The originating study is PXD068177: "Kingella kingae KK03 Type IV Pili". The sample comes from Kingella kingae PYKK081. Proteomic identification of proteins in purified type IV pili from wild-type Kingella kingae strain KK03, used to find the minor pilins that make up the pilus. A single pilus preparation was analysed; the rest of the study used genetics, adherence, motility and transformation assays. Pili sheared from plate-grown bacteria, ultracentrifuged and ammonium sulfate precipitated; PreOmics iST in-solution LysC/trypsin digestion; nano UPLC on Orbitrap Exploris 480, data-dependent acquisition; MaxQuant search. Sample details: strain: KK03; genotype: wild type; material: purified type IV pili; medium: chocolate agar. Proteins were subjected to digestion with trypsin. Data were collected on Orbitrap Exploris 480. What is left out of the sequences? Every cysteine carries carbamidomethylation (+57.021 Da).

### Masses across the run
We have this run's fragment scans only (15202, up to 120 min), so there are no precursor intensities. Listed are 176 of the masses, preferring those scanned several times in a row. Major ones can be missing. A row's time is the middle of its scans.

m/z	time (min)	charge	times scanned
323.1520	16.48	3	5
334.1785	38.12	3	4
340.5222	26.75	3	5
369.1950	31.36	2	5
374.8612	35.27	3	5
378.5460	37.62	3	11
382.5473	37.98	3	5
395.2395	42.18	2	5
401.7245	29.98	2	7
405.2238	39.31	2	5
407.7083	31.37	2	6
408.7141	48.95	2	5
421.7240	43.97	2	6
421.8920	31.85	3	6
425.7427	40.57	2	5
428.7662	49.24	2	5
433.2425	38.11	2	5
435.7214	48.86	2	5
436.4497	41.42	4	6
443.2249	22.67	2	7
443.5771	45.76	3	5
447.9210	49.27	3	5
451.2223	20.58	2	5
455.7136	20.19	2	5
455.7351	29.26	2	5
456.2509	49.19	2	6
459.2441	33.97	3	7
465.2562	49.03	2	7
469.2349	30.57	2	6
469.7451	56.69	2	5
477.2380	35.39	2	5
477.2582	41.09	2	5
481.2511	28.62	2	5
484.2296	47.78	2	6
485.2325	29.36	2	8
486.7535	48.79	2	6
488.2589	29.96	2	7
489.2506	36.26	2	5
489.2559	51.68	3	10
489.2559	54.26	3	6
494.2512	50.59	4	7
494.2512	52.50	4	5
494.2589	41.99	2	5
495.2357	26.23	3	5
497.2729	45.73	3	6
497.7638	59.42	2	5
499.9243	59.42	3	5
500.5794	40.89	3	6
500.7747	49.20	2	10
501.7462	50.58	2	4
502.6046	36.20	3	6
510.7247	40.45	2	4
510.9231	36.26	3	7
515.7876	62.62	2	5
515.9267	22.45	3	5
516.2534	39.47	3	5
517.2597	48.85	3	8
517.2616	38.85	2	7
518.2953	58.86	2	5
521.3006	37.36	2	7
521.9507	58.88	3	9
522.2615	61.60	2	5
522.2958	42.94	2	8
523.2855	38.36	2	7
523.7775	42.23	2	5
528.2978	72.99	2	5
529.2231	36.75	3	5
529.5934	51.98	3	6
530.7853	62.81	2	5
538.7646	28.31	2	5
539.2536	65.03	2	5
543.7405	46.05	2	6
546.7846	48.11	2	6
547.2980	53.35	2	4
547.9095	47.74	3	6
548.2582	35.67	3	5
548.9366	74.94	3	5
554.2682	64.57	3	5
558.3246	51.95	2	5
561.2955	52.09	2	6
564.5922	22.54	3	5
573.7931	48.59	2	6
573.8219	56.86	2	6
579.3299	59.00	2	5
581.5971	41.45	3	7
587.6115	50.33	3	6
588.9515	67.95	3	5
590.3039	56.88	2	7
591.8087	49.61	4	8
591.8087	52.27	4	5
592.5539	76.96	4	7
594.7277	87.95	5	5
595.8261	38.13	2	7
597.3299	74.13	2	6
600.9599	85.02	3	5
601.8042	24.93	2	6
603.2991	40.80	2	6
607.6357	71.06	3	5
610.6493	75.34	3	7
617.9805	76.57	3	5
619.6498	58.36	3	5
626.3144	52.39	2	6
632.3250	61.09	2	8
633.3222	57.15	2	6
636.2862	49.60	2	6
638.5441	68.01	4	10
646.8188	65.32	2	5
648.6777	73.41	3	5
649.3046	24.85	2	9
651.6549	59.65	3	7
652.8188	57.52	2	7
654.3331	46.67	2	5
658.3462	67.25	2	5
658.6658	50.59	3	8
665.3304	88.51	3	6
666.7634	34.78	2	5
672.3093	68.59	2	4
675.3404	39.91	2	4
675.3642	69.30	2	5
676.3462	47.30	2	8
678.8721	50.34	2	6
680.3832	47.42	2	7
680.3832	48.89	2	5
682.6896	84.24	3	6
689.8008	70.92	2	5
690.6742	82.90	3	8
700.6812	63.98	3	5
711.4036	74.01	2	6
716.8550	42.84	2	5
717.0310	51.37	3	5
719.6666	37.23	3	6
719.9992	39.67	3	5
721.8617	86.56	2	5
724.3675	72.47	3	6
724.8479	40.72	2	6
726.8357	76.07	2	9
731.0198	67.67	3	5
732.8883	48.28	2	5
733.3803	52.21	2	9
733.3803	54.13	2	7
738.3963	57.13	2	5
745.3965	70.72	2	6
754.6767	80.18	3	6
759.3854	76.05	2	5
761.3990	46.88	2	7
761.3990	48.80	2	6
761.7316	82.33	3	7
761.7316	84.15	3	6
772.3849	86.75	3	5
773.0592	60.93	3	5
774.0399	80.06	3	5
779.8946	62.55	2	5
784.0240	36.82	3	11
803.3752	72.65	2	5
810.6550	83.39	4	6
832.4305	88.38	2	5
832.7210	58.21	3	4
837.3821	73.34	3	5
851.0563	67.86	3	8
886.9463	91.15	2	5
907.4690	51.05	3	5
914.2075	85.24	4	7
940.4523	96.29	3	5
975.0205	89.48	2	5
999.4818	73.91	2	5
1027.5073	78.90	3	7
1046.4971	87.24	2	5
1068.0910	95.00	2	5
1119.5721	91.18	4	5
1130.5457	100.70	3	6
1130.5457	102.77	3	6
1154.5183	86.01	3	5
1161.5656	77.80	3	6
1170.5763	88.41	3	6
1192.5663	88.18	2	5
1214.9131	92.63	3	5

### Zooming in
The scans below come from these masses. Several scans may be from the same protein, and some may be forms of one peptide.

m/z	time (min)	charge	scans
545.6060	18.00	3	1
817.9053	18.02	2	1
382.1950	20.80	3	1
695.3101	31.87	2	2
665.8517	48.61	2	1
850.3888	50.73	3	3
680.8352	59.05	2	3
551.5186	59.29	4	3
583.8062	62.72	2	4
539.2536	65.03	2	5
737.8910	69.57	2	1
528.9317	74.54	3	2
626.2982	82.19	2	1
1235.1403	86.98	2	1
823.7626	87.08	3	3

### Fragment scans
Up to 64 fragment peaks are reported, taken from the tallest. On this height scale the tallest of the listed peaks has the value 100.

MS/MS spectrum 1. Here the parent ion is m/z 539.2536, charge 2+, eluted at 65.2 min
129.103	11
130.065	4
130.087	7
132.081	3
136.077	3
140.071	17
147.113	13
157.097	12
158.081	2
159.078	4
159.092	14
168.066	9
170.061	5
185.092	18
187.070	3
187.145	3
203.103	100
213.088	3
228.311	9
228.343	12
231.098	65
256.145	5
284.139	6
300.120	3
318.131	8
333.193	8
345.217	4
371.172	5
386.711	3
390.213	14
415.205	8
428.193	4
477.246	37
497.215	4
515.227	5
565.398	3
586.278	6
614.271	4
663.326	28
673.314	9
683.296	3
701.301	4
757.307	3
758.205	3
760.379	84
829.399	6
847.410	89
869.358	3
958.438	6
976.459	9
Best hit: TESPWSGWK 99%
Source protein: PilC1 (pilC1, B6SE66)
Peak annotations: 129.103: y1-18 | 130.087: y1-17 | 147.113: y1 | 157.097: internal-SP-28 | 159.092: immonium W | 185.092: internal-SP | 203.103: a2 | 213.088: b2-18 | 231.098: b2 | 256.145: internal-PW-28 | 284.139: internal-PW | 300.120: b3-18 | 318.131: b3 | 333.193: y2 | 371.172: internal-SPW | 390.213: y3 | 415.205: y7-18^2 | 428.193: internal-PWSG | 477.246: y4 | 614.271: internal-PWSGW | 663.326: y5 | 760.379: y6 | 829.399: y7-18 | 847.410: y7 | 958.438: y8-18 | 976.459: y8

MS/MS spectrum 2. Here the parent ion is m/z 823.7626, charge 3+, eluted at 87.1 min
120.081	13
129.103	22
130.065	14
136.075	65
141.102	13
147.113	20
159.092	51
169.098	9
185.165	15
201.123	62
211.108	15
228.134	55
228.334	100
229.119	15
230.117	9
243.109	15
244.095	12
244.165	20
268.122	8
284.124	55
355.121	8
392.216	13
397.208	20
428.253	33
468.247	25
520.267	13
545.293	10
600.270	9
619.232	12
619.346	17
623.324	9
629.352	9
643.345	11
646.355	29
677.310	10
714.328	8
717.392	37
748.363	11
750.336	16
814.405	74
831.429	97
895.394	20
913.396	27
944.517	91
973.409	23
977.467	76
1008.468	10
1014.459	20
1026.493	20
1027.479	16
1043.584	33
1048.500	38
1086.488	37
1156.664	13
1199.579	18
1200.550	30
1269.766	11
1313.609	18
Best hit: VQPSENQSSGWILVLNATNGGAVK 90%
Source protein: PilC1 (pilC1, B6SE66)
Peak annotations: 129.103: y1-18 | 147.113: y1 | 159.092: immonium W | 211.108: b2-17 | 228.134: b2 | 545.293: y6 | 646.355: y7 | 717.392: y8 | 814.405: y9-17 | 831.429: y9 | 944.517: y10 | 1014.459: b10 | 1043.584: y11 | 1156.664: y12 | 1200.550: b11 | 1269.766: y13 | 1313.609: b12
Likely co-fragmented peptide: EGGEYTLYIPADLAYGNQSPSPK (3+, m/z 824.06): 244.095: b3 | 244.165: y2 | 428.253: y4 | 643.345: y6 | 750.336: b7 | 913.396: b8 | 977.467: y9

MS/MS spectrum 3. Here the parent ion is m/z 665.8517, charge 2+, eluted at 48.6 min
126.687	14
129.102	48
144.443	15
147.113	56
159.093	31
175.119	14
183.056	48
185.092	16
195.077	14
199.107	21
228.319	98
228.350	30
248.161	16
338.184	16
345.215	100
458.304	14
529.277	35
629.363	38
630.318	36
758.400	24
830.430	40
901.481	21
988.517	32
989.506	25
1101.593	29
Best hit: QTLSASITPEQR 99%
Source protein: Periplasmic oligopeptide-binding protein (oppA, A0AAX2J7A5)
Peak annotations: 175.119: y1 | 529.277: y4 | 630.318: y5 | 830.430: y7 | 901.481: y8 | 988.517: y9 | 1101.593: y10

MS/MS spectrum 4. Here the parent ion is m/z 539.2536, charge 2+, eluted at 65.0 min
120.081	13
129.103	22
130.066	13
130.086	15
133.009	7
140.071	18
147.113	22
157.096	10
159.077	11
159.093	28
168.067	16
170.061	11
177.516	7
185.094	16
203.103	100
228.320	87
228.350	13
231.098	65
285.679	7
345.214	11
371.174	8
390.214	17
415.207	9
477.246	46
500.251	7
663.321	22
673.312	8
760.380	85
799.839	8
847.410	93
Same precursor as scan 1 and at about the same time. Shared peaks include scan 1's b2, y1, y3, y4, y5, y6 and y7.
Best hit: TESPWSGWK 99%
Source protein: PilC1 (pilC1, B6SE66)
Peak annotations: 129.103: y1-18 | 130.086: y1-17 | 147.113: y1 | 157.096: internal-SP-28 | 159.093: immonium W | 185.094: internal-SP | 203.103: a2 | 231.098: b2 | 371.174: internal-SPW | 390.214: y3 | 415.207: y7-18^2 | 477.246: y4 | 663.321: y5 | 760.380: y6 | 847.410: y7

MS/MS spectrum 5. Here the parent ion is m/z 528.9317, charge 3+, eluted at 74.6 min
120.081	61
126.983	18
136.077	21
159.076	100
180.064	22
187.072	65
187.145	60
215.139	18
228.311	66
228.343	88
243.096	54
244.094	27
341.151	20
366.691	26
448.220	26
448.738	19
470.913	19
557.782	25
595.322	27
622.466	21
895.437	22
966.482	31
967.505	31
Best hit: DAATIFAYHYVSAR 90%
Source protein: Periplasmic oligopeptide-binding protein (oppA, A0AAX2J7A5)
Peak annotations: 120.081: immonium F | 136.077: immonium Y | 159.076: a2 | 187.072: b2 | 187.145: internal-TI-28 | 215.139: internal-TI | 341.151: b4-18 | 366.691: y6^2 | 448.220: y7^2 | 595.322: y5 | 895.437: y7 | 966.482: y8

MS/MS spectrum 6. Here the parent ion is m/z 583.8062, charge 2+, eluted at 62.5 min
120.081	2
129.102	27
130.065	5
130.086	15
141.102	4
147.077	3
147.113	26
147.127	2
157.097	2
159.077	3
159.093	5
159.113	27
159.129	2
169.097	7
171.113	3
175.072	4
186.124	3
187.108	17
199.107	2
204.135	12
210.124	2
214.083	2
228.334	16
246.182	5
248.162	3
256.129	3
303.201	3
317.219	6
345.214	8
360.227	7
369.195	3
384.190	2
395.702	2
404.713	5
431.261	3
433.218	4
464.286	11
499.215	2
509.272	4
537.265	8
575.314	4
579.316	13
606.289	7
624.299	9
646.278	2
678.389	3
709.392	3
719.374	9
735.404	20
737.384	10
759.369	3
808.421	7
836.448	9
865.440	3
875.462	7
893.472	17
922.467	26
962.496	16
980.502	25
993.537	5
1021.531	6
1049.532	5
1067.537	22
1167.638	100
Best hit: VSSGTGVDFLGK 99%
Source protein: PilC1 (pilC1, B6SE66)
Peak annotations: 120.081: immonium F | 129.102: y1-18 | 130.086: y1-17 | 147.077: internal-SS-28 | 147.113: y1 | 157.097: internal-GV | 159.077: internal-GT | 159.113: a2 | 169.097: b2-18 | 171.113: internal-LG | 175.072: internal-SS | 186.124: y2-18 | 187.108: b2 | 204.135: y2 | 256.129: b3-18 | 317.219: y3 | 464.286: y4 | 579.316: y5 | 678.389: y6 | 735.404: y7 | 836.448: y8 | 875.462: y9-18 | 893.472: y9 | 962.496: y10-18 | 980.502: y10 | 1049.532: y11-18 | 1067.537: y11

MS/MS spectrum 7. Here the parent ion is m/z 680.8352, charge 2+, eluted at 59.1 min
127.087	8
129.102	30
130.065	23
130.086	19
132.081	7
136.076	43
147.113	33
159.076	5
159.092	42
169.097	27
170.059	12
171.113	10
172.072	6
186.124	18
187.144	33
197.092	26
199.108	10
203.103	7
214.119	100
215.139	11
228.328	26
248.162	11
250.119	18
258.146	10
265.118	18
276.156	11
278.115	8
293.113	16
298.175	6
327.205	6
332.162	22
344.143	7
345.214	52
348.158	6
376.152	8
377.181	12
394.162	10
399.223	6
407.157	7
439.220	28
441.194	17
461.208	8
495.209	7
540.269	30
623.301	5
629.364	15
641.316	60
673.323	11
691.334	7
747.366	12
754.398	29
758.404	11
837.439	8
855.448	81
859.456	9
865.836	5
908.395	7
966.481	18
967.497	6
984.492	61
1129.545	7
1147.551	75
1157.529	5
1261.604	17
Best hit: VNYETITTYEK 99%
Source protein: PilC1 (pilC1, B6SE66)
Peak annotations: 129.102: y1-18 | 130.086: y1-17 | 136.076: immonium Y | 147.113: y1 | 186.124: a2 | 187.144: internal-TI-28 | 197.092: b2-17 | 203.103: internal-TT | 214.119: b2 | 215.139: internal-TI | 250.119: internal-NY-28 | 258.146: y2-18 | 265.118: internal-TY | 276.156: y2 | 278.115: internal-NY | 293.113: internal-YE | 376.152: internal-YET-18 | 377.181: b3 | 394.162: internal-YET | 407.157: internal-NYE | 439.220: y3 | 495.209: internal-TTYE | 540.269: y4 | 623.301: y5-18 | 641.316: y5 | 754.398: y6 | 837.439: y7-18 | 855.448: y7 | 966.481: y8-18 | 984.492: y8 | 1129.545: y9-18 | 1147.551: y9 | 1261.604: y10

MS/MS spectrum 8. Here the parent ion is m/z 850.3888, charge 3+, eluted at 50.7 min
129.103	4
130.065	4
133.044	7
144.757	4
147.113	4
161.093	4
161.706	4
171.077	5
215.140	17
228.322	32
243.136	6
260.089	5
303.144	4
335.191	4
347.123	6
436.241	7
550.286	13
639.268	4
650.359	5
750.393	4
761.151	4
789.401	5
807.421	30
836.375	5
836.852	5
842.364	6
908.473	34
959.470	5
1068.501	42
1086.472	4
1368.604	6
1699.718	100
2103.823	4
Best hit: EISTNSTSTTSSGDICTGTVNTSTK 90%
Source protein: PilC1 (pilC1, B6SE66)
Peak annotations: 129.103: y1-18 | 133.044: immonium C(cam) | 147.113: y1 | 215.140: a2 | 243.136: b2 | 260.089: internal-SGD | 335.191: y3 | 347.123: internal-SSGD | 436.241: y4 | 550.286: y5 | 750.393: y7 | 789.401: y8-18 | 807.421: y8 | 908.473: y9 | 1068.501: y10

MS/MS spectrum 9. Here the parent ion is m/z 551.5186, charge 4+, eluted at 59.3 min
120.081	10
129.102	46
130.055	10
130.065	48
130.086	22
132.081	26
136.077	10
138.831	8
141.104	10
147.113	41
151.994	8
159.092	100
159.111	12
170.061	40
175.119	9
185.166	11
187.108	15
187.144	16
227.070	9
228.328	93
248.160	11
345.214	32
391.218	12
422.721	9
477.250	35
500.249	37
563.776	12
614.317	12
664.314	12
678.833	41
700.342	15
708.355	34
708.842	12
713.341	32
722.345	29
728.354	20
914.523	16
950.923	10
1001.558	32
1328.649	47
Best hit: VREDLDQNRTESPWSGWK 90%
Source protein: PilC1 (pilC1, B6SE66)
Peak annotations: 120.081: b2-17^2 | 129.102: y1-18 | 130.086: y1-17 | 147.113: y1 | 159.092: immonium W | 477.250: y4 | 500.249: b4 | 563.776: b9^2 | 614.317: b10^2 | 678.833: b11^2 | 713.341: b12-18^2 | 722.345: b12^2 | 728.354: b6

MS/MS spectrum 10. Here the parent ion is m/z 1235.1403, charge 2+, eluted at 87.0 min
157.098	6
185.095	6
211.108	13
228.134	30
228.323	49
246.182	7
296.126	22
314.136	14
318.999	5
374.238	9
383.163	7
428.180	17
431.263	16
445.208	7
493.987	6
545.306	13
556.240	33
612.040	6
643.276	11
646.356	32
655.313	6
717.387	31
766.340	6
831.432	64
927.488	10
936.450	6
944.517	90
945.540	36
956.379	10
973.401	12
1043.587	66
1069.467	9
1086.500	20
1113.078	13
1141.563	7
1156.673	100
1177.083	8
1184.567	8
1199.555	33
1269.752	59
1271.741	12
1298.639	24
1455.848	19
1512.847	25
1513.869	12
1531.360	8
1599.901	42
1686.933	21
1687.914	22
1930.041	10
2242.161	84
The same neutral mass as scan 2, at another charge and at about the same time. Recurring here: that scan's y6, y7, y8, y9, y10, y11, y12 and y13.
Best hit: VQPSENQSSGWILVLNATNGGAVK 99%
Source protein: PilC1 (pilC1, B6SE66)
Peak annotations: 157.098: internal-PS-28 | 185.095: internal-PS | 211.108: b2-17 | 228.134: b2 | 246.182: y2 | 296.126: internal-PSE-18 | 314.136: internal-PSE | 374.238: y4 | 428.180: internal-PSEN | 431.263: y5 | 545.306: y6 | 556.240: internal-PSENQ | 646.356: y7 | 655.313: b6 | 717.387: y8 | 766.340: b7-17 | 831.432: y9 | 927.488: y10-17 | 944.517: y10 | 1043.587: y11 | 1113.078: y22-17^2 | 1156.673: y12 | 1177.083: y23-17^2 | 1269.752: y13 | 1455.848: y14 | 1512.847: y15 | 1599.901: y16 | 1686.933: y17 | 2242.161: y22

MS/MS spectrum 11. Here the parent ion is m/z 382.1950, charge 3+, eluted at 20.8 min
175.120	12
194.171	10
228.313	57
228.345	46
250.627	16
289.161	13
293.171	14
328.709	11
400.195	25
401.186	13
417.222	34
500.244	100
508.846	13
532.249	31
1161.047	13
Best hit: VREDLDQNR 99%
Source protein: PilC1 (pilC1, B6SE66)
Peak annotations: 175.120: y1 | 250.627: b4^2 | 289.161: y2 | 400.195: y3-17 | 417.222: y3 | 500.244: b4 | 532.249: y4

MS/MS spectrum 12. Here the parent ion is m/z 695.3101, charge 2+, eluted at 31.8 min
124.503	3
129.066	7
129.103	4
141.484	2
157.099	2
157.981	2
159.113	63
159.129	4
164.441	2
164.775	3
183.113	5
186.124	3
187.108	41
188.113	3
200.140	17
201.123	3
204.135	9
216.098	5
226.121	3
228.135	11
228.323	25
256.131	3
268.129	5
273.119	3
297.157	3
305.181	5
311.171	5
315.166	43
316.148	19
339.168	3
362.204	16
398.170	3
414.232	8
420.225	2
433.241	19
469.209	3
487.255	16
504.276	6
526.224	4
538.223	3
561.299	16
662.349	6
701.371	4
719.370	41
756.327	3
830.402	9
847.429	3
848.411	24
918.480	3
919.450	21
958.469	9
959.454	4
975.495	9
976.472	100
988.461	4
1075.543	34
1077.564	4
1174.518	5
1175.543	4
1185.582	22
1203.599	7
Best hit: TNGEDGDLTPGGEK 85%; else another sequence or form 15%
Source protein: PilC1 (pilC1, B6SE66)
Peak annotations: 129.103: y1-18 | 216.098: b2 | 273.119: b3 | 315.166: y3-18 | 316.148: y3-17 | 487.255: y5 | 701.371: y7 | 988.461: y10 | 1174.518: y12

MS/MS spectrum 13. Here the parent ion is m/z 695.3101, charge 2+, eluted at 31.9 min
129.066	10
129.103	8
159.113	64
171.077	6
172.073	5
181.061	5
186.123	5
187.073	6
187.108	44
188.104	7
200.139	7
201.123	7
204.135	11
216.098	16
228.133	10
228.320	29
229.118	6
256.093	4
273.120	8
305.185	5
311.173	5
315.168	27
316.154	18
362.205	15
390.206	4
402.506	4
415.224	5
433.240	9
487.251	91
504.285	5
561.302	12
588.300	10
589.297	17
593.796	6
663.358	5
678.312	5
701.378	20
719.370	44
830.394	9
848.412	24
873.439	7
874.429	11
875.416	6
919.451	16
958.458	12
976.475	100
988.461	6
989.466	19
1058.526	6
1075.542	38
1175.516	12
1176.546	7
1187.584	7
The same precursor as scan 12 and at about the same time. Shared peaks include that scan's b2, b3, y5, y7 and y10.
Best hit: TNGEDGDLTPGGEK 95%
Source protein: PilC1 (pilC1, B6SE66)
Peak annotations: 129.103: y1-18 | 188.104: a2 | 216.098: b2 | 256.093: b3-17 | 273.120: b3 | 315.168: y3-18 | 316.154: y3-17 | 487.251: y5 | 588.300: y6 | 701.378: y7 | 873.439: y9 | 988.461: y10

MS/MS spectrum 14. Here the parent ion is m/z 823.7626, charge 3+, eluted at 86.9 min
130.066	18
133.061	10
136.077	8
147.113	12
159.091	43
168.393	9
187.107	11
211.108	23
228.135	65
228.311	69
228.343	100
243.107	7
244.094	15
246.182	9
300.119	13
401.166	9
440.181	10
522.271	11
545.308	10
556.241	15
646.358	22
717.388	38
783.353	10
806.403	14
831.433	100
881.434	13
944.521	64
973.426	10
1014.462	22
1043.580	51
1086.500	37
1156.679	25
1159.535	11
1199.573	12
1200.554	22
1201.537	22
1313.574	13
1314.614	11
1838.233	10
Same precursor as scan 2 and at about the same time. Recurring here: that scan's b10, y1, y7, y8, y9, y10, y11 and y12.
Best hit: VQPSENQSSGWILVLNATNGGAVK 99%
Source protein: PilC1 (pilC1, B6SE66)
Peak annotations: 147.113: y1 | 159.091: immonium W | 211.108: b2-17 | 228.135: b2 | 243.107: internal-NQ | 244.094: internal-EN | 246.182: y2 | 545.308: y6 | 556.241: internal-PSENQ | 646.358: y7 | 717.388: y8 | 783.353: b7 | 831.433: y9 | 944.521: y10 | 1014.462: b10 | 1043.580: y11 | 1156.679: y12

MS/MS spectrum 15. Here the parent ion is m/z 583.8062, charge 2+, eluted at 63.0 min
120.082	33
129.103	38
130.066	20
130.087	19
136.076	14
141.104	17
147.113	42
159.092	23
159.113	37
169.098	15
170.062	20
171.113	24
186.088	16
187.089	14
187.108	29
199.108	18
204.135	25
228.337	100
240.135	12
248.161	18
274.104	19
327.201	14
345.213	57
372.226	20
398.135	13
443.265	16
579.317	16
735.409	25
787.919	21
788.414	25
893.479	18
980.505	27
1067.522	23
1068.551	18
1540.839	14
Same precursor as scan 6. Recurring here: scan 6's b2, y1, y2, y5, y7, y9 and y10.
Best hit: VSSGTGVDFLGK 99%
Source protein: PilC1 (pilC1, B6SE66)
Peak annotations: 120.082: immonium F | 129.103: y1-18 | 130.087: y1-17 | 147.113: y1 | 159.113: a2 | 169.098: b2-18 | 187.108: b2 | 204.135: y2 | 579.317: y5 | 735.409: y7 | 893.479: y9 | 980.505: y10

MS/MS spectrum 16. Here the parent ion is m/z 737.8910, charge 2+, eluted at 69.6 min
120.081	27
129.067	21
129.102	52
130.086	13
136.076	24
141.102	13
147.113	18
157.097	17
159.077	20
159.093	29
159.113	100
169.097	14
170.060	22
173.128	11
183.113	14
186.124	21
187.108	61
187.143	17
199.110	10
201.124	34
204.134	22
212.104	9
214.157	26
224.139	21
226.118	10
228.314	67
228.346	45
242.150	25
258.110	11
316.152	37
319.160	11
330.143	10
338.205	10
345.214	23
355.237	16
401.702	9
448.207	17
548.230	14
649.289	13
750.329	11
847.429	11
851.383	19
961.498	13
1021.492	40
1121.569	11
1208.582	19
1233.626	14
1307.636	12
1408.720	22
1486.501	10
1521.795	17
Best hit: QLLVGLTTTDNDGK 99%
Source protein: Periplasmic oligopeptide-binding protein (oppA, A0AAX2J7A5)
Peak annotations: 129.102: y1-18 | 130.086: y1-17 | 147.113: y1 | 186.124: y2-18 | 187.108: y2-17 | 204.134: y2 | 214.157: a2 | 224.139: b2-18 | 242.150: b2 | 319.160: y3 | 338.205: b3-17 | 355.237: b3 | 548.230: y5 | 649.289: y6 | 750.329: y7 | 851.383: y8 | 1021.492: y10 | 1233.626: y12

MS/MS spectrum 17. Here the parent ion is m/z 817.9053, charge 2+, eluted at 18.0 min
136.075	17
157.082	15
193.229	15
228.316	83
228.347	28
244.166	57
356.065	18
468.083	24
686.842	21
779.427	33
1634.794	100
Best hit: VYAGAEHQHAAQQPK 60%; else another sequence or form 40%
Source protein: Large ribosomal subunit protein uL13 (rplM, A0AAX2J3V5), if the peptide is right
Peak annotations: 136.075: immonium Y | 244.166: y2 | 686.842: y13^2 | 779.427: y7 | 1634.794: precursor

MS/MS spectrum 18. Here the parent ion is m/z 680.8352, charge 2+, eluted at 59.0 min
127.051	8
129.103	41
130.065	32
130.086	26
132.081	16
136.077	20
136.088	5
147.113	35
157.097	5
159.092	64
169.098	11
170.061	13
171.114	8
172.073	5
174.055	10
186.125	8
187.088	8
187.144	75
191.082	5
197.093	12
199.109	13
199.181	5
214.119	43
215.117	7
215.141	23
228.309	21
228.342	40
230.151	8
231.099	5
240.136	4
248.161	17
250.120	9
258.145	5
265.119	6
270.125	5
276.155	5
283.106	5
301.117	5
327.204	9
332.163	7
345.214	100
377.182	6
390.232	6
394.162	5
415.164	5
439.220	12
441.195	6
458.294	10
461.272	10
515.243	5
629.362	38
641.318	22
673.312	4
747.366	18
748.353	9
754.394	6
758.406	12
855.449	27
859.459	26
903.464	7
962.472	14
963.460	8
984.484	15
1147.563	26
The same precursor as scan 7 and at about the same time. Recurring here: scan 7's y1, y2, y3, y5, y6, y7, y8 and y9.
Best hit: VNYETITTYEK 99%
Source protein: PilC1 (pilC1, B6SE66)
Peak annotations: 129.103: y1-18 | 130.086: y1-17 | 136.077: immonium Y | 147.113: y1 | 186.125: a2 | 197.093: b2-17 | 214.119: b2 | 258.145: y2-18 | 276.155: y2 | 377.182: b3 | 394.162: internal-YET | 439.220: y3 | 641.318: y5 | 754.394: y6 | 855.449: y7 | 984.484: y8 | 1147.563: y9

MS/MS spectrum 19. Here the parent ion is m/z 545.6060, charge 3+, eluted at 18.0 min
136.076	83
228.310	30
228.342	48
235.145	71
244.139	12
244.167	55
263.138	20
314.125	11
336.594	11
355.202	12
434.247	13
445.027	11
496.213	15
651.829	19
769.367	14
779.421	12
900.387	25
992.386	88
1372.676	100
Best hit: VYAGAEHQHAAQQPK 60%; else another sequence or form 40%
Source protein: Large ribosomal subunit protein uL13 (rplM, A0AAX2J3V5), if the peptide is right
Peak annotations: 136.076: immonium Y | 235.145: a2 | 244.167: y2 | 263.138: b2 | 355.202: y3-17 | 779.421: y7 | 1372.676: y13

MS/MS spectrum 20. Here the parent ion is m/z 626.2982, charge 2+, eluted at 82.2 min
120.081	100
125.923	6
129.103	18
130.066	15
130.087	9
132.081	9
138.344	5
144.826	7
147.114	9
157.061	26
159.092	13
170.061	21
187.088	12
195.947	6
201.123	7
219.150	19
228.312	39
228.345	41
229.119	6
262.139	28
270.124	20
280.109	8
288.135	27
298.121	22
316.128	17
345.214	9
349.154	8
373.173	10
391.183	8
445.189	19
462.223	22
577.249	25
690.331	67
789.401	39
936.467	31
Best hit: EWFVIDAEDK 99%
Source protein: Large ribosomal subunit protein uL13 (rplM, A0AAX2J3V5)
Peak annotations: 120.081: immonium F | 129.103: y1-18 | 130.087: y1-17 | 147.114: y1 | 159.092: immonium W | 201.123: internal-ID-28 | 229.119: internal-ID | 262.139: y2 | 288.135: a2 | 298.121: b2-18 | 316.128: b2 | 373.173: y3-18 | 391.183: y3 | 445.189: b3-18 | 462.223: y4 | 577.249: y5 | 690.331: y6 | 789.401: y7 | 936.467: y8

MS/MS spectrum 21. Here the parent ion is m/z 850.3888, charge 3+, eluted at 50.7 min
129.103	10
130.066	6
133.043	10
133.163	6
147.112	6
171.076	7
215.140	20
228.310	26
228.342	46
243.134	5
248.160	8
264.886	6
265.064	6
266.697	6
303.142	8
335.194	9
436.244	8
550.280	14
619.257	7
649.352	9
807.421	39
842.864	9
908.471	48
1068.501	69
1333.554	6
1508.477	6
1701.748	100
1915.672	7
Same precursor as scan 8 and at about the same time. Recurring here: that scan's b2, y1, y3, y4, y5, y8, y9 and y10.
Best hit: EISTNSTSTTSSGDICTGTVNTSTK 90%
Source protein: PilC1 (pilC1, B6SE66)
Peak annotations: 129.103: y1-18 | 133.043: immonium C(cam) | 147.112: y1 | 215.140: a2 | 243.134: b2 | 248.160: y2 | 335.194: y3 | 436.244: y4 | 550.280: y5 | 649.352: y6 | 807.421: y8 | 908.471: y9 | 1068.501: y10

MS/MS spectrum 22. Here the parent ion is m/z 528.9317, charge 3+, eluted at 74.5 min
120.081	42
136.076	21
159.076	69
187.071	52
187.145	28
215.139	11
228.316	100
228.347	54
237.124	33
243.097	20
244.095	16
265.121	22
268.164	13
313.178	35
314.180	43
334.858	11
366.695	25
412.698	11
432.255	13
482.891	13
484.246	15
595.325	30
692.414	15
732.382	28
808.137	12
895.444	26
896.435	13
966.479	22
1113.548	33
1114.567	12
Same precursor as scan 5 and at about the same time. Shared peaks include that scan's b2, y5, y6^2, y7 and y8.
Best hit: DAATIFAYHYVSAR 99%
Source protein: Periplasmic oligopeptide-binding protein (oppA, A0AAX2J7A5)
Peak annotations: 120.081: immonium F | 136.076: immonium Y | 159.076: a2 | 187.071: b2 | 187.145: internal-TI-28 | 215.139: internal-TI | 366.695: y6^2 | 432.255: y4 | 595.325: y5 | 732.382: y6 | 895.444: y7 | 966.479: y8 | 1113.548: y9

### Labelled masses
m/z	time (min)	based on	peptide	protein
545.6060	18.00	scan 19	VYAGAEHQHAAQQPK (uncertain)	rplM, if the peptide is right
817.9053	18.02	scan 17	VYAGAEHQHAAQQPK (uncertain)	rplM, if the peptide is right
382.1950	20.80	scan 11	VREDLDQNR	pilC1
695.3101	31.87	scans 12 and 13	TNGEDGDLTPGGEK	pilC1
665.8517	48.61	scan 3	QTLSASITPEQR	oppA
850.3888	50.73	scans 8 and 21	EISTNSTSTTSSGDICTGTVNTSTK	pilC1
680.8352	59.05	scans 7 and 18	VNYETITTYEK	pilC1
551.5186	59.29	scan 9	VREDLDQNRTESPWSGWK	pilC1
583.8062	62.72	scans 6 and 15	VSSGTGVDFLGK	pilC1
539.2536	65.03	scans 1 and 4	TESPWSGWK	pilC1
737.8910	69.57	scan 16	QLLVGLTTTDNDGK	oppA
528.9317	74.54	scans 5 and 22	DAATIFAYHYVSAR	oppA
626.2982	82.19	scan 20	EWFVIDAEDK	rplM
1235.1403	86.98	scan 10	VQPSENQSSGWILVLNATNGGAVK	pilC1
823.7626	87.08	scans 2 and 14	VQPSENQSSGWILVLNATNGGAVK	pilC1

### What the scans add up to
- Scans 1, 2, 4, 6, 7, 8, 9, 10, 11, 12, 13, 14, 15, 18 and 21: 8 peptides of PilC1 (pilC1, B6SE66). These scans cover residues 1149-1191, 1199-1245 and 1300-1313 of its 1362 residues.
- Scans 3, 5, 16 and 22: 3 peptides of Periplasmic oligopeptide-binding protein (oppA, A0AAX2J7A5). These scans cover residues 78-91, 488-499 and 513-526 of its 554 residues.